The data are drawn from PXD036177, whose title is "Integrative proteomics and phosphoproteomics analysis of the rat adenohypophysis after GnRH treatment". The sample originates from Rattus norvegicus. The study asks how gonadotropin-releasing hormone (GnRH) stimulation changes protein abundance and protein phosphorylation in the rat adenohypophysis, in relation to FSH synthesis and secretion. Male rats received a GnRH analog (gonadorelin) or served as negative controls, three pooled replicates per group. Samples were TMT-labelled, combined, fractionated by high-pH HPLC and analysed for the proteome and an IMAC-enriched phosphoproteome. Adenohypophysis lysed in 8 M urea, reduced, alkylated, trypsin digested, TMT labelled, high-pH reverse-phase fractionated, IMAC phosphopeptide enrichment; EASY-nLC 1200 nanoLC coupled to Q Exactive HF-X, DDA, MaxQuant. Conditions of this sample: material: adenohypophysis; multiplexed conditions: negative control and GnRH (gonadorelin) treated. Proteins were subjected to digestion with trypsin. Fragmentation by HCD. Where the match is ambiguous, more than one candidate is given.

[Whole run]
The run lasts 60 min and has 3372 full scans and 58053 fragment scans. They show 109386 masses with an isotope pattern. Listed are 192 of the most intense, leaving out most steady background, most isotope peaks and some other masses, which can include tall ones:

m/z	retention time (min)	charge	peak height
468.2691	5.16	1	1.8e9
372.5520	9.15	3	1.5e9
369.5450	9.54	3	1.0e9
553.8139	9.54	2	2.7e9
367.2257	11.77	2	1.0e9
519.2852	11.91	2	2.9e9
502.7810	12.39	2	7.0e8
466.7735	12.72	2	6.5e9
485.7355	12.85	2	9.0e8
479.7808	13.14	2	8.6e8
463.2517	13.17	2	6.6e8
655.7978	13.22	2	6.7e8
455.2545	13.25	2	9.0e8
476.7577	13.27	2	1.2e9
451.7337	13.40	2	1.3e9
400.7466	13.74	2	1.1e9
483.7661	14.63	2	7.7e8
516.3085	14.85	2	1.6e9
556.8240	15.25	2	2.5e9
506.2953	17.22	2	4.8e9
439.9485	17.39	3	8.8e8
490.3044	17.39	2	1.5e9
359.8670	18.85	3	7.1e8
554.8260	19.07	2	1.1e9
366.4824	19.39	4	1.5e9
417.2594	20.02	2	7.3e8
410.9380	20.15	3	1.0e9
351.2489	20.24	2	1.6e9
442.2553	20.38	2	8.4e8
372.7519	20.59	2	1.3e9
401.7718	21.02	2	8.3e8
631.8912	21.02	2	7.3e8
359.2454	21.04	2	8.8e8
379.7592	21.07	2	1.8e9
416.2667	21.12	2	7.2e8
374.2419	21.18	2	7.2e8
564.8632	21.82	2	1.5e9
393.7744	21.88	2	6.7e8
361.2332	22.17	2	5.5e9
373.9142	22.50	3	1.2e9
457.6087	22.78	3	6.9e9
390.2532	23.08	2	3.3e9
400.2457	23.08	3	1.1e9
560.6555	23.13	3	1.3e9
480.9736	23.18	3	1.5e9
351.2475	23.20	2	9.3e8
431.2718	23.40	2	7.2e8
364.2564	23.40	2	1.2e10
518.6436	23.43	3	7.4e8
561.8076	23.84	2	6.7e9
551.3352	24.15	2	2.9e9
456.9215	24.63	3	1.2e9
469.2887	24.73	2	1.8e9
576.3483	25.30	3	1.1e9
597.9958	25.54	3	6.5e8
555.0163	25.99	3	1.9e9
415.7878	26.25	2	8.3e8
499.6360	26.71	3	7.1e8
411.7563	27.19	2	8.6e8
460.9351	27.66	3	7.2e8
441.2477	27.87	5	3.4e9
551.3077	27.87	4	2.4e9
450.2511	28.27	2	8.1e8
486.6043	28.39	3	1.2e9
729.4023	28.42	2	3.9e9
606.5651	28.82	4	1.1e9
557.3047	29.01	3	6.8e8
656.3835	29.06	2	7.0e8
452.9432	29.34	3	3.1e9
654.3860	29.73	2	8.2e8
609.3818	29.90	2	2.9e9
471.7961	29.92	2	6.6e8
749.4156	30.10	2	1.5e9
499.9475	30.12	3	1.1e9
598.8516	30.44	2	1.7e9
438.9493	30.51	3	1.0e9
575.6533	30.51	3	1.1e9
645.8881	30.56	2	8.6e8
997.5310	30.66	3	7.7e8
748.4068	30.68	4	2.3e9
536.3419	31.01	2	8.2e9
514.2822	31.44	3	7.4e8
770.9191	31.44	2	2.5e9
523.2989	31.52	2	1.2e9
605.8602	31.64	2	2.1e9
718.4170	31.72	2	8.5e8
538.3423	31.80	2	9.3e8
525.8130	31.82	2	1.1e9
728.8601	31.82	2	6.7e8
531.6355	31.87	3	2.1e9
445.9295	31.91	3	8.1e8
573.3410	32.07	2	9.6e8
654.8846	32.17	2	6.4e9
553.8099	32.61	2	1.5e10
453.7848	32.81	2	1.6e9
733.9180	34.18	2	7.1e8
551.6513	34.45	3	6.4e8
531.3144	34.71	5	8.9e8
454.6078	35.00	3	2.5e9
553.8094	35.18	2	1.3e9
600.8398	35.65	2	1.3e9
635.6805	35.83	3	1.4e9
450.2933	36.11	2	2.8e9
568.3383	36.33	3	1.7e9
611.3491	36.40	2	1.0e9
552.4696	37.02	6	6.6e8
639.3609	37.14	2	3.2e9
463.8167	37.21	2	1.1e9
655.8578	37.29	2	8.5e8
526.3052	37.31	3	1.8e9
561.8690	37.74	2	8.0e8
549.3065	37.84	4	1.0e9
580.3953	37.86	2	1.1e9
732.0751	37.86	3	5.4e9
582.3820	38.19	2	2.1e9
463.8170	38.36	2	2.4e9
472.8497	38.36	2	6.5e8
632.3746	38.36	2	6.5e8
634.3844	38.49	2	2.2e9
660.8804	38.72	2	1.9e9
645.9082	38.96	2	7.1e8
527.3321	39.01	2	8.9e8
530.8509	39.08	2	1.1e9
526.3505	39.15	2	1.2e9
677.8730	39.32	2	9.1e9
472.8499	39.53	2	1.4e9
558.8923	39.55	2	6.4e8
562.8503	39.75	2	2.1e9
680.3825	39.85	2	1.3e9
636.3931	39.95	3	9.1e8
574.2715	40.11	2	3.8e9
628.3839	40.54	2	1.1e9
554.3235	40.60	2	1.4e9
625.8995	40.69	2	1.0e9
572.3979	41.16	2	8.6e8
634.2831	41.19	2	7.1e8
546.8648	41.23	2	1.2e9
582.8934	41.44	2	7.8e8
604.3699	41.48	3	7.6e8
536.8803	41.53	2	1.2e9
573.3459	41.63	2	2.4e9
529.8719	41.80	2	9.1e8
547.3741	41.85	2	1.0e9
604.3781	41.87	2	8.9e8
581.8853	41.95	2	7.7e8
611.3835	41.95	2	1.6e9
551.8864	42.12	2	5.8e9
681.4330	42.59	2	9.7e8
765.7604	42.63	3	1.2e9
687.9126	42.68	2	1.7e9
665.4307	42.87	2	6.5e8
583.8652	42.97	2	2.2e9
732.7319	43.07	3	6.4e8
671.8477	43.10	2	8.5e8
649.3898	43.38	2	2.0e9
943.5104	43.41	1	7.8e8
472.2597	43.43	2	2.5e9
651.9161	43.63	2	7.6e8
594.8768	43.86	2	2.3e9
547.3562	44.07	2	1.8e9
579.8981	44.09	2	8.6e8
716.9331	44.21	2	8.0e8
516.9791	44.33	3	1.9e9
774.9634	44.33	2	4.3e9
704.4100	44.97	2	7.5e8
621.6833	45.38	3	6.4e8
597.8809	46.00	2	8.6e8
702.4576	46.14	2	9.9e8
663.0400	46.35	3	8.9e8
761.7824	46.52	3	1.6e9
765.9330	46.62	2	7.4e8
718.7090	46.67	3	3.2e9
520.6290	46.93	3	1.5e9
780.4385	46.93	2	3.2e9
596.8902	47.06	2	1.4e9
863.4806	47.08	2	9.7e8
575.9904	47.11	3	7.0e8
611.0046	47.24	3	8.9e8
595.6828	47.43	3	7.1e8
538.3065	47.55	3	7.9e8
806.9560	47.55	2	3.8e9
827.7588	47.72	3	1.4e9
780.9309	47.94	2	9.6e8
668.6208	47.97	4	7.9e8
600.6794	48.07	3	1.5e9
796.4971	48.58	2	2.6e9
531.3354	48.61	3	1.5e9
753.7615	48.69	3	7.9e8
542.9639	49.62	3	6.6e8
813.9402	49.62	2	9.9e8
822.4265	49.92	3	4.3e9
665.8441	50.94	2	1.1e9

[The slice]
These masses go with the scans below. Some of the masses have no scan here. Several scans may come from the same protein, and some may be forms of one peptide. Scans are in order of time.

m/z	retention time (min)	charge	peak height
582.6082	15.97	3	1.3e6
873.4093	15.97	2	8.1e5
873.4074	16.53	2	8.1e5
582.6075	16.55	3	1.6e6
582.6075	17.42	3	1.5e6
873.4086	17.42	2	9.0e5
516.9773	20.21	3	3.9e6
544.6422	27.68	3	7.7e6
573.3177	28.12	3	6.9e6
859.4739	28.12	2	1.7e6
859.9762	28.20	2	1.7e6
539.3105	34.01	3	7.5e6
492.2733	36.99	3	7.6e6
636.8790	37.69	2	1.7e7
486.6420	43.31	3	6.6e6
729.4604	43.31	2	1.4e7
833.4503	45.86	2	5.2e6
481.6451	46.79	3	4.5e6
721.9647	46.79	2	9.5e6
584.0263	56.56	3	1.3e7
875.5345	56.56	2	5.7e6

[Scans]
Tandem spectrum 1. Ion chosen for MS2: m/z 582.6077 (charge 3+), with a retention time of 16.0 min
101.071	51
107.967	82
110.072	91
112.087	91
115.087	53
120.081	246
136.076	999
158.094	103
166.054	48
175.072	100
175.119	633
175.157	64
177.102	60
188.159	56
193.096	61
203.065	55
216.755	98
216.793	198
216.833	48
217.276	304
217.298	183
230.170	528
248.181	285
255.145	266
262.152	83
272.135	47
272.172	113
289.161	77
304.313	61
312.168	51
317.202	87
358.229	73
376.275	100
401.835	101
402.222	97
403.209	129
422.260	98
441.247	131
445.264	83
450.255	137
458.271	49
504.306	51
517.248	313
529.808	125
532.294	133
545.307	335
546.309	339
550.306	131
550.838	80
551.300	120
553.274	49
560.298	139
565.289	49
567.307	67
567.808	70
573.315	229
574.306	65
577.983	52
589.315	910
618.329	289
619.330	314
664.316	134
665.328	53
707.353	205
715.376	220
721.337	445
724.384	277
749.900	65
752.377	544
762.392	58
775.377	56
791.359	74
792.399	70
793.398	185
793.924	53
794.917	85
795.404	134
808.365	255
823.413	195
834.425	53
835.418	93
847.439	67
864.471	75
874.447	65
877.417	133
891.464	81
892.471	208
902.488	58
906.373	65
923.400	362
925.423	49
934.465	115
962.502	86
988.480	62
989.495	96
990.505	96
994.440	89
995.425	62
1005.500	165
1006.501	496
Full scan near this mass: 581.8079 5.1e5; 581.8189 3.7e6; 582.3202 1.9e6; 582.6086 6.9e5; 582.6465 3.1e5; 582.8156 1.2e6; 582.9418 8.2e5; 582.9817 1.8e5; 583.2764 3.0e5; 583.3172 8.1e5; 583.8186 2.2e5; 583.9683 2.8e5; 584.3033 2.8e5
Best hit: (+229.16)-QSSGYAN(+0.98)SGFNNNR
Confidence: 0.90
Annotated peaks: 101.071 [Q immonium]; 112.087 [R-NH3 immonium]; 120.081 [F immonium]; 136.076 [Y immonium]; 158.094 [y1-NH3]; 175.119 [y1]; 230.170 [whole tag]; 272.135 [y2-NH3]; 289.161 [y2]; 358.229 [b1]; 403.209 [y3]; 445.264 [b2]; 504.306 [a3]; 517.248 [y4]; 532.294 [b3]; 589.315 [b4]; 664.316 [y5]; 721.337 [y6]; 724.384 [a5]; 752.377 [b5]; 808.365 [y7]; 823.413 [b6]; 906.373 [y8-NH3]; 923.400 [y8]; 994.440 [y9]

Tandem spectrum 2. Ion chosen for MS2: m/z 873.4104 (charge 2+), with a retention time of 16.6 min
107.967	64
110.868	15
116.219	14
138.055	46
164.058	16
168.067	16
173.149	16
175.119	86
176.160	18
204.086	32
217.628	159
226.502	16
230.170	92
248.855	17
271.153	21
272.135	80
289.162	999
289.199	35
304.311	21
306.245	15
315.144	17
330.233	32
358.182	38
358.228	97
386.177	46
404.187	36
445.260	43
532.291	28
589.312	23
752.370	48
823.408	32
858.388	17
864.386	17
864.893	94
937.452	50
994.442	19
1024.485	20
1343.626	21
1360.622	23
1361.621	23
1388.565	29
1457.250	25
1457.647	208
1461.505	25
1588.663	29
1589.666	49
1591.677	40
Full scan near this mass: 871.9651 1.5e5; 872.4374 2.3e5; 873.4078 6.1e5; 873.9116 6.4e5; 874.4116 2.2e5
Same neutral mass as scan 1, in a different charge state. A modification may sit on another residue here, which would move the fragments between the two sites. The peaks in common include that scan's b2, b3, b4, b5, b6, y1, y2 and y9.
Best hit: (+229.16)-QSSGYANSGFNN(+0.98)NR
Confidence: 0.99
Annotated peaks: 175.119 [y1]; 230.170 [whole tag]; 272.135 [y2-NH3]; 289.162 [y2]; 330.233 [a1]; 358.228 [b1]; 386.177 [y3-H2O]; 404.187 [y3]; 445.260 [b2]; 532.291 [b3]; 589.312 [b4]; 752.370 [b5]; 823.408 [b6]; 864.386 [prec-H2O++]; 864.893 [prec-NH3++]; 937.452 [b7]; 994.442 [y9]; 1024.485 [b8]; 1388.565 [y13]; 1457.647 [b12]

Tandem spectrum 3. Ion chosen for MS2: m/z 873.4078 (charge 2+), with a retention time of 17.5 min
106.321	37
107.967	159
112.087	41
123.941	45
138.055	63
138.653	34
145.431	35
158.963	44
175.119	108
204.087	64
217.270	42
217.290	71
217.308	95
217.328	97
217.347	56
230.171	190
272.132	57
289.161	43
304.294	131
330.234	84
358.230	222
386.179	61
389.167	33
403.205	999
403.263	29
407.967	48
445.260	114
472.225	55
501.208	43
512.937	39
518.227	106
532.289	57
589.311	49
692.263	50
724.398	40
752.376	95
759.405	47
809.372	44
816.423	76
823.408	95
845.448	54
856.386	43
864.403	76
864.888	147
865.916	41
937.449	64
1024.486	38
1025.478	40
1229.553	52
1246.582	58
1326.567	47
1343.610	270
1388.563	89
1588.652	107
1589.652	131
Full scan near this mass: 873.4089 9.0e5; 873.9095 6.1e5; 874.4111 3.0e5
Same neutral mass as scan 1, at another charge. A modification may sit on another residue here, which would move the fragments between the two sites. The peaks in common include scan 1's b2, b3, b4, b5, b6, y1, y2 and y3.
Best hit: (+229.16)-QSSGYANSGFN(+0.98)NNR
Confidence: 0.99
Annotated peaks: 112.087 [R-NH3 immonium]; 175.119 [y1]; 230.171 [whole tag]; 272.132 [y2-NH3]; 289.161 [y2]; 330.234 [a1]; 358.230 [b1]; 386.179 [y3-NH3]; 403.205 [y3]; 445.260 [b2]; 501.208 [y4-NH3]; 518.227 [y4]; 532.289 [b3]; 589.311 [b4]; 752.376 [b5]; 823.408 [b6]; 864.403 [prec-H2O++]; 864.888 [prec-NH3++]; 937.449 [b7]; 1024.486 [b8]; 1326.567 [b11-NH3]; 1343.610 [b11]; 1388.563 [y13]

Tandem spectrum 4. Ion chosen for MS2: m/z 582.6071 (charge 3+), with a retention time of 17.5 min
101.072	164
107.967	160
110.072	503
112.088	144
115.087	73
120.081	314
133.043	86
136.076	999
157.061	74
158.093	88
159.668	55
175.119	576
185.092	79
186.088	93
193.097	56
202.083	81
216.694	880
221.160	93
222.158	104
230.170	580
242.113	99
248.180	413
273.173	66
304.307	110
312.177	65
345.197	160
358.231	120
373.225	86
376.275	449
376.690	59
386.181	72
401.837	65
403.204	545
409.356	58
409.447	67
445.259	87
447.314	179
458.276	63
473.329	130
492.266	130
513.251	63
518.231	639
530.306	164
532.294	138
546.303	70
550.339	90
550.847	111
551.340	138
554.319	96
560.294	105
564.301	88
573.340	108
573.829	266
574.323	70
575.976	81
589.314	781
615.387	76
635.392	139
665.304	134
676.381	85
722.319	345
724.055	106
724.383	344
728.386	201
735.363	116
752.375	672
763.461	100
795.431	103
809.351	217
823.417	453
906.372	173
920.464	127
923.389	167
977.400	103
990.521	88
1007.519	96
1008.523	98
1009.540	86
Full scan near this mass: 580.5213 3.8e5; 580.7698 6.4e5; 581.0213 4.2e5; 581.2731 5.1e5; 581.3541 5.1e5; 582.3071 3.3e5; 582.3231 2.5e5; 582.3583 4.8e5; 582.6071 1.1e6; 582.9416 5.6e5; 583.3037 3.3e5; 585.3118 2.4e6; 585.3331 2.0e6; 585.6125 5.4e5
Same neutral mass as scan 3, in a different charge state and at about the same time. The peaks in common include that scan's b2, b3, b4, b5, b6, y1, y3 and y4.
Best hit: (+229.16)-QSSGYANSGFN(+0.98)NNR
Confidence: 0.98
Annotated peaks: 101.072 [Q immonium]; 112.088 [R-NH3 immonium]; 120.081 [F immonium]; 136.076 [Y immonium]; 158.093 [y1-NH3]; 175.119 [y1]; 186.088 [internal-AN]; 202.083 [internal-NS]; 230.170 [whole tag]; 358.231 [b1]; 386.181 [y3-NH3]; 403.204 [y3]; 445.259 [b2]; 518.231 [y4]; 532.294 [b3]; 589.314 [b4]; 665.304 [y5]; 722.319 [y6]; 724.383 [a5]; 735.363 [b5-NH3]; 752.375 [b5]; 809.351 [y7]; 823.417 [b6]; 906.372 [y8-NH3]; 923.389 [y8]; 977.400 [y9-NH3]

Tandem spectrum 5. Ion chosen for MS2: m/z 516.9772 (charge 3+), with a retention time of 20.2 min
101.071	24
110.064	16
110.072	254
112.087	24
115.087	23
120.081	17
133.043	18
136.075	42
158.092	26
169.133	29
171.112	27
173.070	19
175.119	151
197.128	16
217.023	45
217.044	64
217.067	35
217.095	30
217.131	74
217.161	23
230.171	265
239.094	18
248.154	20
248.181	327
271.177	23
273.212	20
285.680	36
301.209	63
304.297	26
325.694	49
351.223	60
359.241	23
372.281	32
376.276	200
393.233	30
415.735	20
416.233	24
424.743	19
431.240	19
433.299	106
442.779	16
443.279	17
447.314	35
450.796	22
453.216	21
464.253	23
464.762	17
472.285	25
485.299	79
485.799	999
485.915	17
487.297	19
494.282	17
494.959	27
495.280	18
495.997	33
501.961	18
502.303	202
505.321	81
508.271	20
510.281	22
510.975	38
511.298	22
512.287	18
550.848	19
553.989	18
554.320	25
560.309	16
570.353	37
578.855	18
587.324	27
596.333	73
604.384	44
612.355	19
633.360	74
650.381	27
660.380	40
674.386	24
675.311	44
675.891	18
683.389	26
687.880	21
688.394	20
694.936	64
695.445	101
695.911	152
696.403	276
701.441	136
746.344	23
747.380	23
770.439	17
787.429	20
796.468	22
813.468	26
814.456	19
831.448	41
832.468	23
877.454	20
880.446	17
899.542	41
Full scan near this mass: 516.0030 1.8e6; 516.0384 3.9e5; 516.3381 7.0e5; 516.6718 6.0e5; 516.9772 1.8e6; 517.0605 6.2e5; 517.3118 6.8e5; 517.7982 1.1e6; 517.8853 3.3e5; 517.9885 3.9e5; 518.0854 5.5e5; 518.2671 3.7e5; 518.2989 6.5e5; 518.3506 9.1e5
Best hit: (+229.16)-YTRPTPVQ(+0.98)K(+229.16)
Confidence: 0.99
Annotated peaks: 112.087 [R-NH3 immonium]; 136.075 [Y immonium]; 230.171 [whole tag]; 325.694 [b3++]; 351.223 [y4++]; 376.276 [y1]; 393.233 [b1]; 415.735 [b5-H2O++]; 416.233 [b5-NH3++]; 424.743 [b5++]; 464.762 [b6-NH3++]; 494.282 [b2]; 505.321 [y2]; 510.975 [prec-H2O+++]; 511.298 [prec-NH3+++]; 578.855 [y8++]; 587.324 [b8++]; 604.384 [y3]; 633.360 [b3-NH3]; 650.381 [b3]; 701.441 [y4]; 831.448 [b5-NH3]; 899.542 [y6]

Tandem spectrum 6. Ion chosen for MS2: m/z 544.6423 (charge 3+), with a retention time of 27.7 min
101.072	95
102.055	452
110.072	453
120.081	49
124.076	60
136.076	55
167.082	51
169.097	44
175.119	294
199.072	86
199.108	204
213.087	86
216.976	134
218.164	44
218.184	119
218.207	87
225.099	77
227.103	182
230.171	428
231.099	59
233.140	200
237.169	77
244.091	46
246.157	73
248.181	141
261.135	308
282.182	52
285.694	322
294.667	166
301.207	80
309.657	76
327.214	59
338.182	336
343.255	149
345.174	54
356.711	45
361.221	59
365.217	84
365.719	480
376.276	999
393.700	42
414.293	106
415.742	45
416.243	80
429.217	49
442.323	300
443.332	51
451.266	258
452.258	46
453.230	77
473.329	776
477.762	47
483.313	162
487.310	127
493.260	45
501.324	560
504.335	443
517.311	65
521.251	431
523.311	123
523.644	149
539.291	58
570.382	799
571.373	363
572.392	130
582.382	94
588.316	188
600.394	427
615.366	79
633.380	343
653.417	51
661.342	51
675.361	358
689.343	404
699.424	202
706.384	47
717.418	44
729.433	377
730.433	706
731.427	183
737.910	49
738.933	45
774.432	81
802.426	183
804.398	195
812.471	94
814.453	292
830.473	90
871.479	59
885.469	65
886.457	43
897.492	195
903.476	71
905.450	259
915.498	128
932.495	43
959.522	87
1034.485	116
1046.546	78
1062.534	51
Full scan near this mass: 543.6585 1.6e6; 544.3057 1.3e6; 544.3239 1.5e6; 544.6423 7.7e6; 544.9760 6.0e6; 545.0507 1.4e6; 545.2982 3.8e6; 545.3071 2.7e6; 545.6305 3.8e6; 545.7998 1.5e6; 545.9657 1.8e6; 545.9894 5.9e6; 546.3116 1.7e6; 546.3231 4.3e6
Best hit: (+229.16)-IVEQDTM(+15.99)PPK(+229.16)
Confidence: 0.99
Annotated peaks: 101.072 [Q immonium]; 102.055 [E immonium]; 230.171 [whole tag]; 237.169 [y2++]; 285.694 [y3++]; 343.255 [b1]; 376.276 [y1]; 442.323 [b2]; 473.329 [y2]; 523.311 [prec-CH4SO+++]; 523.644 [prec-CH4SO+++ 13C]; 570.382 [y3]; 571.373 [b3]; 653.417 [y4-CH4SO]; 699.424 [b4]; 717.418 [y4]; 814.453 [b5]; 897.492 [b6-H2O]; 915.498 [b6]; 1062.534 [b7]

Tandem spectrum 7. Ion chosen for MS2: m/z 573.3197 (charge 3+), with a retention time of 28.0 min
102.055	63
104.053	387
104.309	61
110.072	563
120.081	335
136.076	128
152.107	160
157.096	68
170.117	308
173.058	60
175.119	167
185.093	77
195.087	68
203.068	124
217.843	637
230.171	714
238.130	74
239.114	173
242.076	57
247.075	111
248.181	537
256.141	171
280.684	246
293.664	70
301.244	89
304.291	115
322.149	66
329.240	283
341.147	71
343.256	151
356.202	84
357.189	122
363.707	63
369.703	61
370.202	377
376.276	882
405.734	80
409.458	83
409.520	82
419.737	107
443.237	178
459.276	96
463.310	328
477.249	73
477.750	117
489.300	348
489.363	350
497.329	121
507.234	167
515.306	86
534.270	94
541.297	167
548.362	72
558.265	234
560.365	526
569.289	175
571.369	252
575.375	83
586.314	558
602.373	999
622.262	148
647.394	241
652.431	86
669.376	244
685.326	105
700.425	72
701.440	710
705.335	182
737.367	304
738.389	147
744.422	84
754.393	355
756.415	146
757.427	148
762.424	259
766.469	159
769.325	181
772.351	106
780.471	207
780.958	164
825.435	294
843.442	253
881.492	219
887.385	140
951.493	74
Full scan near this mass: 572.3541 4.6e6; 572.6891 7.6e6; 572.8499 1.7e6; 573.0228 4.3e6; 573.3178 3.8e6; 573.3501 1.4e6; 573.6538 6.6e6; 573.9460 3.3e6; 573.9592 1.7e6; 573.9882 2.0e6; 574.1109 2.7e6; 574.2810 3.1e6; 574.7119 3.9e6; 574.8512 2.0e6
Best hit: (+229.16)-VPAGDSSLDSPSK(+229.16)
Confidence: 0.99
Annotated peaks: 230.171 [whole tag]; 280.684 [y3++]; 301.244 [a1]; 329.240 [b1]; 341.147 [internal-PAGD]; 376.276 [y1]; 463.310 [y2]; 497.329 [b3]; 560.365 [y3]; 647.394 [y4]; 669.376 [b5]; 738.389 [b6-H2O]; 744.422 [y5-H2O]; 756.415 [b6]; 762.424 [y5]; 825.435 [b7-H2O]; 843.442 [b7]

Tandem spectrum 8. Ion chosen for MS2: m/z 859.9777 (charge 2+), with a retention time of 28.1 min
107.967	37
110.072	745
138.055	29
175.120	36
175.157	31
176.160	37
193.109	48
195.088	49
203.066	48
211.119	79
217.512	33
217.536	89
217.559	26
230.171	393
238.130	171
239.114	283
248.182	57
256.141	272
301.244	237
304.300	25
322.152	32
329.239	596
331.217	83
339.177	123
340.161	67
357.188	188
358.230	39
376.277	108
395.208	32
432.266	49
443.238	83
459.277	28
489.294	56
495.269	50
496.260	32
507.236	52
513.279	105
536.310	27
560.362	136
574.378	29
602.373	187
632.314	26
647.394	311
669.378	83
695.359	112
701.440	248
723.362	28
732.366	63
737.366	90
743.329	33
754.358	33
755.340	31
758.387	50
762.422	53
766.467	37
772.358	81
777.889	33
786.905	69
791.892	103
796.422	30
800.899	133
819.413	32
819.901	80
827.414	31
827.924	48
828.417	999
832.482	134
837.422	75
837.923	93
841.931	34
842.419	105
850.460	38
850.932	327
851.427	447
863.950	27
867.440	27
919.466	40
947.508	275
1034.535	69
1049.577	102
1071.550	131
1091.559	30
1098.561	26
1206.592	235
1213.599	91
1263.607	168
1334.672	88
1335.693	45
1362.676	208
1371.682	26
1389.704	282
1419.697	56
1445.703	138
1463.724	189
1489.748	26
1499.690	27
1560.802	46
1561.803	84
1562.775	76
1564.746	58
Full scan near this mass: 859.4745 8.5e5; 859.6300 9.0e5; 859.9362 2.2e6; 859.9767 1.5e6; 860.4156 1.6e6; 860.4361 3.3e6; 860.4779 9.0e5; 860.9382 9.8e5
Best hit: (+229.16)-VPAGDSSLDSPSK(+229.16) with an M+1 precursor
Confidence: 0.99
Annotated peaks: 230.171 [whole tag]; 301.244 [a1]; 329.239 [b1]; 376.277 [y1]; 560.362 [y3]; 647.394 [y4]; 669.378 [b5]; 695.359 [y12++]; 762.422 [y5]; 1049.577 [y8]; 1071.550 [b9]; 1389.704 [y12]

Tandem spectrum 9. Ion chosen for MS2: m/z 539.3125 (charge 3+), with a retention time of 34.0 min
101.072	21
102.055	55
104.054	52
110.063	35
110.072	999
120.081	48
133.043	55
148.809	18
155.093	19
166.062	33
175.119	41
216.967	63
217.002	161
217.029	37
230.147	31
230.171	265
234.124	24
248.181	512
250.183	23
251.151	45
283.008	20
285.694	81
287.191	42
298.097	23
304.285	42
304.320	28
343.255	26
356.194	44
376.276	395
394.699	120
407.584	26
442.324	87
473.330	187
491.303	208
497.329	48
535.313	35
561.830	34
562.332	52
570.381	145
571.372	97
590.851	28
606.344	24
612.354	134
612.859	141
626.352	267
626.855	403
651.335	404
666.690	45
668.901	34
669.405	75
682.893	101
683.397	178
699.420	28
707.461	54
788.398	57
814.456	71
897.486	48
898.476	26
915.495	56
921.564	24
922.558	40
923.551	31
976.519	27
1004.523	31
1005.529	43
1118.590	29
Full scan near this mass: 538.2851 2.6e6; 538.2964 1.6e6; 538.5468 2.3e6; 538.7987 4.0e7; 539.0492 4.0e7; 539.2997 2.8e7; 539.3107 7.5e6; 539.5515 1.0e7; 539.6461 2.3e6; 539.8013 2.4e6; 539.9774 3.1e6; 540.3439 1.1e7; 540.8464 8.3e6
Compared with scan 6, this peptide measures about 15.99 Da lighter. Shared peaks include scan 6's b3, b4, b5, b6, y1, y2, y3 and y3++.
Best hit: (+229.16)-IVEQDTMPPK(+229.16)
Confidence: 0.99
Annotated peaks: 101.072 [Q immonium]; 102.055 [E immonium]; 104.054 [M immonium]; 230.171 [whole tag]; 285.694 [y3++]; 343.255 [b1]; 376.276 [y1]; 442.324 [b2]; 473.330 [y2]; 570.381 [y3]; 571.372 [b3]; 699.420 [b4]; 814.456 [b5]; 897.486 [b6-H2O]; 898.476 [b6-NH3]; 915.495 [b6]

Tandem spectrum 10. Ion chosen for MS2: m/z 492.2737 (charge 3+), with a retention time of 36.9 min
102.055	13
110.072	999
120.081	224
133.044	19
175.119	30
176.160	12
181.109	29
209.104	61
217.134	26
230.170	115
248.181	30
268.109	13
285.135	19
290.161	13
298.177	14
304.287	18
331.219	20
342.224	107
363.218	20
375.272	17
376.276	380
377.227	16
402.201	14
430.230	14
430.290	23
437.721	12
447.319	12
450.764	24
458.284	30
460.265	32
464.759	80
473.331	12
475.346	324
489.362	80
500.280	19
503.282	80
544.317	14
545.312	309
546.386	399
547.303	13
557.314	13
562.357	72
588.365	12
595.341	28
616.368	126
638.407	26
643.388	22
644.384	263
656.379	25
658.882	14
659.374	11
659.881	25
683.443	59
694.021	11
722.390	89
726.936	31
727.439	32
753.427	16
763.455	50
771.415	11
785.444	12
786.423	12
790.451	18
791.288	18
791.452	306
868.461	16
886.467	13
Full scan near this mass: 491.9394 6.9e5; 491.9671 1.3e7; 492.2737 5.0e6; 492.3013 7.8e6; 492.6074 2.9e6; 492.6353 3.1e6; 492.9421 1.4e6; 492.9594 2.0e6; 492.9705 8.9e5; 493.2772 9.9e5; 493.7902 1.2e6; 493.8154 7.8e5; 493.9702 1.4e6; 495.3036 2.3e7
Best hit: (+229.16)-SWIHC(+57.02)WK(+229.16)
Confidence: 0.99
Annotated peaks: 110.072 [H immonium]; 133.044 [C(cam) immonium]; 230.170 [whole tag]; 376.276 [y1]; 430.230 [y4++]; 503.282 [b2]; 562.357 [y2]; 588.365 [a3]; 616.368 [b3]; 722.390 [y3]; 753.427 [b4]

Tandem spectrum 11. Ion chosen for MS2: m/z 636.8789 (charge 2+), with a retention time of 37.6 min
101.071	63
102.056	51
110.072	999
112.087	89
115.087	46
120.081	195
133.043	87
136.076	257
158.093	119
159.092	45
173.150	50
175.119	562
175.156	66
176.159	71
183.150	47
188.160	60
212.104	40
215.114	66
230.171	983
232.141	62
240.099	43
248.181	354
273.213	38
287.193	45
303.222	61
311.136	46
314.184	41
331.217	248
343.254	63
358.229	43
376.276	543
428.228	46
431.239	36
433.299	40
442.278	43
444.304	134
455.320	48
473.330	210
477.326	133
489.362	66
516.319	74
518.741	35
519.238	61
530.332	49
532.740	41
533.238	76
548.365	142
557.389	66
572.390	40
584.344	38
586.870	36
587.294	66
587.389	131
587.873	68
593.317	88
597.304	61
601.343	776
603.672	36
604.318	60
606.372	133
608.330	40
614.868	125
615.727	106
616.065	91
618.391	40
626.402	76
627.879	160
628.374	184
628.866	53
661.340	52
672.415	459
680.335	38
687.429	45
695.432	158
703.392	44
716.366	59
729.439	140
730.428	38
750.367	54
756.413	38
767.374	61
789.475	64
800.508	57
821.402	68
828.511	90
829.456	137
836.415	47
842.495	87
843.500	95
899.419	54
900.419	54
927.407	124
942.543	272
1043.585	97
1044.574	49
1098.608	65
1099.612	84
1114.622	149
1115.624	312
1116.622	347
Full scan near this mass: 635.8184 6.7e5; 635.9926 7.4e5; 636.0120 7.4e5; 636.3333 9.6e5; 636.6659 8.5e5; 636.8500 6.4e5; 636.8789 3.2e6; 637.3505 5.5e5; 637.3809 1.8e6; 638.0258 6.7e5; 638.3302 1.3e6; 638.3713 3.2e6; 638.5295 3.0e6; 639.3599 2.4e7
Best hit: (+229.16)-TILDGVNVGR
Confidence: 0.99
Annotated peaks: 112.087 [R-NH3 immonium]; 158.093 [y1-NH3]; 175.119 [y1]; 215.114 [y2-NH3]; 230.171 [whole tag]; 232.141 [y2]; 303.222 [a1]; 314.184 [y3-NH3]; 331.217 [b1]; 428.228 [y4-NH3]; 444.304 [b2]; 557.389 [b3]; 601.343 [y6]; 627.879 [prec-H2O++]; 628.374 [prec-NH3++]; 672.415 [b4]; 716.366 [y7]; 729.439 [b5]; 800.508 [a6]; 828.511 [b6]; 829.456 [y8]; 942.543 [b7]

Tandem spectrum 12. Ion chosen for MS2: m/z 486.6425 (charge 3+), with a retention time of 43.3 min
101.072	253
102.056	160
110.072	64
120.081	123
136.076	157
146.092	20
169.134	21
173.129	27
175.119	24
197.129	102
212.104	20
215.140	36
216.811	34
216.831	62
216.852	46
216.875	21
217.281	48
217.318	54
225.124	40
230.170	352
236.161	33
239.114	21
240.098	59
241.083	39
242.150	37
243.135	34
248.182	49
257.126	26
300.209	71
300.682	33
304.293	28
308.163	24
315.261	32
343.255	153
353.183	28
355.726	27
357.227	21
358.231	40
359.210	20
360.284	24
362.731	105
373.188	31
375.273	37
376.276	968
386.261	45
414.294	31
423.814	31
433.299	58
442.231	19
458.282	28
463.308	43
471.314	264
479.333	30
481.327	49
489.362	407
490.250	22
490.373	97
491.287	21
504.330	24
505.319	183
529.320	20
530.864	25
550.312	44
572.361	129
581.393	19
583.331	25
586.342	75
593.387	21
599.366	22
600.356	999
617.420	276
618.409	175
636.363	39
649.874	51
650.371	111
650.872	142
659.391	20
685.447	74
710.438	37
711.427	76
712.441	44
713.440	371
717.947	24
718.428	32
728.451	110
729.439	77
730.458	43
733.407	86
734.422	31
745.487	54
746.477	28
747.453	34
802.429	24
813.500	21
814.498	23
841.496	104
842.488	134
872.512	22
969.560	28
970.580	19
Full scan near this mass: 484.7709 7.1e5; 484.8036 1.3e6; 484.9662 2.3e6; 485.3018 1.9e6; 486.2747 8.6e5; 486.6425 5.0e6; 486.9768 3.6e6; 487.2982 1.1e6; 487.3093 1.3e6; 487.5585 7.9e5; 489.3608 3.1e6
Best hit: (+229.16)-LQELQQLK(+229.16)
Confidence: 0.99
Annotated peaks: 101.072 [Q immonium]; 102.056 [E immonium]; 215.140 [internal-EL-CO]; 225.124 [internal-EL-H2O]; 230.170 [whole tag]; 242.150 [internal-LQ]; 243.135 [internal-EL]; 257.126 [internal-QQ]; 315.261 [a1]; 343.255 [b1]; 376.276 [y1]; 471.314 [b2]; 489.362 [y2]; 572.361 [a3]; 583.331 [b3-NH3]; 600.356 [b3]; 617.420 [y3]; 685.447 [a4]; 713.440 [b4]; 728.451 [y4-NH3]; 745.487 [y4]; 813.500 [a5]; 841.496 [b5]; 969.560 [b6]; 970.580 [y6-NH3]

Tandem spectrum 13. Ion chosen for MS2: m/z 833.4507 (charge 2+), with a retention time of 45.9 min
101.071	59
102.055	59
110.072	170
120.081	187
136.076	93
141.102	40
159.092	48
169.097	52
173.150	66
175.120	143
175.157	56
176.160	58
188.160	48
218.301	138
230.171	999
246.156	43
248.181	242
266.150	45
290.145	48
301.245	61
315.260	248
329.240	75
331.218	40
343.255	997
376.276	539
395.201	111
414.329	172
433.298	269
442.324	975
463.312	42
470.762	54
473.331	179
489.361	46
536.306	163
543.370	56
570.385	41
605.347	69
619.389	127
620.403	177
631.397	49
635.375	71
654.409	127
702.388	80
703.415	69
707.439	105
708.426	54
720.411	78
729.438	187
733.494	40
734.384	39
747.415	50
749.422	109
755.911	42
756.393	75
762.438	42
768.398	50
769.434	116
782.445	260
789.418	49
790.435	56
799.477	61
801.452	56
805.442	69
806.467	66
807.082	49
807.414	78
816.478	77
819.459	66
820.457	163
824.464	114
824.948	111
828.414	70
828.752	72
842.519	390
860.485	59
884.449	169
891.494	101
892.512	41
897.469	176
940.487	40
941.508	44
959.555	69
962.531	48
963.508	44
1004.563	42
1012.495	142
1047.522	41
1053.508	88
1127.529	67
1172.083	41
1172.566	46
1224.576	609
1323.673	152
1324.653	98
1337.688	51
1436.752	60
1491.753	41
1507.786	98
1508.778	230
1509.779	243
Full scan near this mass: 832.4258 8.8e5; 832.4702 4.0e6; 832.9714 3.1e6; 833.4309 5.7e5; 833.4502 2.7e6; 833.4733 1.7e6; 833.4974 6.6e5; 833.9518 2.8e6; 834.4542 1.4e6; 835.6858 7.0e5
Best hit: (+229.16)-LVPDDDYWGK(+229.16)
Confidence: 0.99
Annotated peaks: 136.076 [Y immonium]; 159.092 [W immonium]; 230.171 [whole tag]; 315.260 [a1]; 343.255 [b1]; 376.276 [y1]; 414.329 [a2]; 433.298 [y2]; 442.324 [b2]; 654.409 [b4]; 769.434 [b5]; 782.445 [y4]; 897.469 [y5]; 1012.495 [y6]; 1047.522 [b7]; 1127.529 [y7]; 1224.576 [y8]

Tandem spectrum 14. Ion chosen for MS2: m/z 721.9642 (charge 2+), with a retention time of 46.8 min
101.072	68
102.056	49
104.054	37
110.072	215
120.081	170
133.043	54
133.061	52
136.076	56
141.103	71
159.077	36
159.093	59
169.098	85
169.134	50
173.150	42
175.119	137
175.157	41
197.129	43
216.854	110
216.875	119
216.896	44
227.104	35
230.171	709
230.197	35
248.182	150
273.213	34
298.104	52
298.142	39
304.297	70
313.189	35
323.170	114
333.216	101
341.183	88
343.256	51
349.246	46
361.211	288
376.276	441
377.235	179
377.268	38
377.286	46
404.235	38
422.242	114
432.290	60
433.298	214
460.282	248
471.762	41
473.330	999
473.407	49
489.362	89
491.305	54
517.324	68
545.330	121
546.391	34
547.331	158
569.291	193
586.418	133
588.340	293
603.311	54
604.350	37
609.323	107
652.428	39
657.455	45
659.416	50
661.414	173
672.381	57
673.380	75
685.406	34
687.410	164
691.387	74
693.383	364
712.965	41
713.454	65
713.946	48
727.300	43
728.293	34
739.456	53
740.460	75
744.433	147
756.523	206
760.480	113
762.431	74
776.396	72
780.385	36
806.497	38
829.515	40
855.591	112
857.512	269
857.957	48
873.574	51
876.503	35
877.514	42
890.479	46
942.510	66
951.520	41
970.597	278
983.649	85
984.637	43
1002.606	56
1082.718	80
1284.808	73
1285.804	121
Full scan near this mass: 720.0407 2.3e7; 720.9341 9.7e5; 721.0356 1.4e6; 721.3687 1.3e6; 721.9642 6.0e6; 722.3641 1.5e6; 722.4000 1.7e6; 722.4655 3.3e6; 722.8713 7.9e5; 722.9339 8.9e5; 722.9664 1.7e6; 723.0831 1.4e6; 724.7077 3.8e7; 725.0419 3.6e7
Best hit: (+229.16)-MVQVGLLPK(+229.16)
Confidence: 0.99
Annotated peaks: 101.072 [Q immonium]; 104.054 [M immonium]; 230.171 [whole tag]; 333.216 [a1]; 361.211 [b1]; 376.276 [y1]; 432.290 [a2]; 460.282 [b2]; 473.330 [y2]; 586.418 [y3]; 588.340 [b3]; 659.416 [a4]; 687.410 [b4]; 712.965 [prec-H2O++]; 713.454 [prec-NH3++]; 744.433 [b5]; 756.523 [y5]; 829.515 [a6]; 855.591 [y6]; 857.512 [b6]; 970.597 [b7]; 983.649 [y7]; 1082.718 [y8]

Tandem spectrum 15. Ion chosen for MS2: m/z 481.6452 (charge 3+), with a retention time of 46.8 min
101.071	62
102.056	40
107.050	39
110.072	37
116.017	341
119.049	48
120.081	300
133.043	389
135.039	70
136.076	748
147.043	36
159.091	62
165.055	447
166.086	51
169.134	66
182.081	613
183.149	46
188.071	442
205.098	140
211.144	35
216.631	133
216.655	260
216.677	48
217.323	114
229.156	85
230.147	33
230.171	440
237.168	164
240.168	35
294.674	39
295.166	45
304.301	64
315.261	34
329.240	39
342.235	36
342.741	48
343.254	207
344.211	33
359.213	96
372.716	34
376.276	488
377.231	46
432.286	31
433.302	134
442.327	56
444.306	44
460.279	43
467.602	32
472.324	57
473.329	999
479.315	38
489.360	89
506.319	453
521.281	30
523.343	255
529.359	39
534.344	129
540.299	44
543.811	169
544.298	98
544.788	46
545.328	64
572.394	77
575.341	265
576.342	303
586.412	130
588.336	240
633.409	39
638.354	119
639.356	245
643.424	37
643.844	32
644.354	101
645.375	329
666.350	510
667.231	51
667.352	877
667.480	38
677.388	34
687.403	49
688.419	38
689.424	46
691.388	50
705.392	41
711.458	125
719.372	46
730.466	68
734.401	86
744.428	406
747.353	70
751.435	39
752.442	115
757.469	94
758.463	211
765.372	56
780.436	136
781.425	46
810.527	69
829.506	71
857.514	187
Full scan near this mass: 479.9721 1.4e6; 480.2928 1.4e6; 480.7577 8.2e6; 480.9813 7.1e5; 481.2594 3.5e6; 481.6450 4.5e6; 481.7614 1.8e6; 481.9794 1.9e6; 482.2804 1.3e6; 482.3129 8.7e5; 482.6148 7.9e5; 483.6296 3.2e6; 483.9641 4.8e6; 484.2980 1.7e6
The same neutral mass as scan 14, at another charge and at about the same time. Recurring here: scan 14's b2, b3, b4, b5, b6, y1, y2 and y3.
Best hit: (+229.16)-MVQVGLLPK(+229.16)
Confidence: 0.99
Annotated peaks: 101.071 [Q immonium]; 230.171 [whole tag]; 237.168 [y2++]; 376.276 [y1]; 432.286 [a2]; 460.279 [b2]; 473.329 [y2]; 586.412 [y3]; 588.336 [b3]; 687.403 [b4]; 744.428 [b5]; 857.514 [b6]

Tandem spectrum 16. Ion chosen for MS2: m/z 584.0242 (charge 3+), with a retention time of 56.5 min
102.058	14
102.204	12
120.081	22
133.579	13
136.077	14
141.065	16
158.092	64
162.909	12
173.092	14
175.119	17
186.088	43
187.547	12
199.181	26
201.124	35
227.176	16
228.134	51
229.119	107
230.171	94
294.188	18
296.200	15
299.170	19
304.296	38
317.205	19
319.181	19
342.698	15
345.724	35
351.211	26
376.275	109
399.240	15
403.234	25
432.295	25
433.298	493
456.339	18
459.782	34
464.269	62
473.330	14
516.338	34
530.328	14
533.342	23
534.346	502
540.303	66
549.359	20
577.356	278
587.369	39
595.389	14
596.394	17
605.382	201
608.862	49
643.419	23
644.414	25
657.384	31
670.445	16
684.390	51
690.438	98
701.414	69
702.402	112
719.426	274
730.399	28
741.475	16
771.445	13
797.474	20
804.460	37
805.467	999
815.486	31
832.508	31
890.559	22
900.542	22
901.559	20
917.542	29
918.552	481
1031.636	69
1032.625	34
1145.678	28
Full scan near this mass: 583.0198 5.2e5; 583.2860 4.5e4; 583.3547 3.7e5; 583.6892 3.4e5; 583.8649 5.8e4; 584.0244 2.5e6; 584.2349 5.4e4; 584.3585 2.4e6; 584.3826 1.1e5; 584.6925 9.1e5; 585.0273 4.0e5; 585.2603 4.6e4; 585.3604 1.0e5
Best hit: (+229.16)-SFLLDLLNATGK(+229.16)
Confidence: 0.99
Annotated peaks: 120.081 [F immonium]; 158.092 [internal-NA-CO]; 173.092 [internal-AT]; 186.088 [internal-NA]; 199.181 [internal-LL-CO]; 201.124 [internal-LD-CO]; 227.176 [internal-LL]; 228.134 [internal-LN]; 229.119 [internal-LD]; 230.171 [whole tag]; 294.188 [y4-H2O++]; 299.170 [internal-LNA]; 317.205 [b1]; 351.211 [y5-H2O++]; 376.275 [y1]; 433.298 [y2]; 464.269 [b2]; 516.338 [y3-H2O]; 534.346 [y3]; 549.359 [a3]; 577.356 [b3]; 587.369 [y4-H2O]; 605.382 [y4]; 690.438 [b4]; 701.414 [y5-H2O]; 702.402 [y5-NH3]; 719.426 [y5]; 805.467 [b5]; 815.486 [y6-NH3]; 832.508 [y6]; 890.559 [a6]; 900.542 [b6-H2O]; 918.552 [b6]; 1031.636 [b7]; 1145.678 [b8]

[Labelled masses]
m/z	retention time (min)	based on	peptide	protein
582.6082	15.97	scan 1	(+229.16)-QSSGYAN(+0.98)SGFNNNR	Ddx3y
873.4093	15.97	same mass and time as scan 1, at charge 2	(+229.16)-QSSGYAN(+0.98)SGFNNNR	Ddx3y
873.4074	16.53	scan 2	(+229.16)-QSSGYANSGFNN(+0.98)NR	Ddx3y
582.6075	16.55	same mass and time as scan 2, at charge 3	(+229.16)-QSSGYANSGFNN(+0.98)NR	Ddx3y
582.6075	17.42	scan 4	(+229.16)-QSSGYANSGFN(+0.98)NNR	Ddx3y
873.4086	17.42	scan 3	(+229.16)-QSSGYANSGFN(+0.98)NNR	Ddx3y
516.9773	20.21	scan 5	(+229.16)-YTRPTPVQ(+0.98)K(+229.16)	Ddx3y
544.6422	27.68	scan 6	(+229.16)-IVEQDTM(+15.99)PPK(+229.16)	Ddx3y
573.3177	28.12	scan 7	(+229.16)-VPAGDSSLDSPSK(+229.16)	Svil
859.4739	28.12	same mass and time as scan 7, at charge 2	(+229.16)-VPAGDSSLDSPSK(+229.16)	Svil
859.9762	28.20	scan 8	(+229.16)-VPAGDSSLDSPSK(+229.16) with an M+1 precursor	Svil
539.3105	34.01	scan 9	(+229.16)-IVEQDTMPPK(+229.16)	Ddx3y
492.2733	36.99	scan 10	(+229.16)-SWIHC(+57.02)WK(+229.16)	Mtch1
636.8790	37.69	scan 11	(+229.16)-TILDGVNVGR	Svil
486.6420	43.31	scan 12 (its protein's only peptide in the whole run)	(+229.16)-LQELQQLK(+229.16)	Ifi35 (rests on one peptide)
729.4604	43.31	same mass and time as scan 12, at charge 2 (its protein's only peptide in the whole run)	(+229.16)-LQELQQLK(+229.16)	Ifi35 (rests on one peptide)
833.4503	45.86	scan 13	(+229.16)-LVPDDDYWGK(+229.16)	Svil
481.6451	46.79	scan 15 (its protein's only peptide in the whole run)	(+229.16)-MVQVGLLPK(+229.16)	Kifap3 (rests on one peptide)
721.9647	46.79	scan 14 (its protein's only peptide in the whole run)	(+229.16)-MVQVGLLPK(+229.16)	Kifap3 (rests on one peptide)
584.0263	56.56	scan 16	(+229.16)-SFLLDLLNATGK(+229.16)	Ddx3y
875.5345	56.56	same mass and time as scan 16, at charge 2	(+229.16)-SFLLDLLNATGK(+229.16)	Ddx3y

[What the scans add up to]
- Scans 1, 2, 3, 4, 5, 6, 9 and 16: 4 peptides of RNA helicase (Ddx3y, A0A8I6A7A4). These scans cover residues 193-201, 357-366, 422-433 and 618-631 of its 674 residues.
- Scans 7, 8, 11 and 13: 3 peptides of Supervillin (Svil, A0A8I6GFU3). These scans cover residues 1150-1162, 1611-1620 and 1763-1772 of its 2252 residues.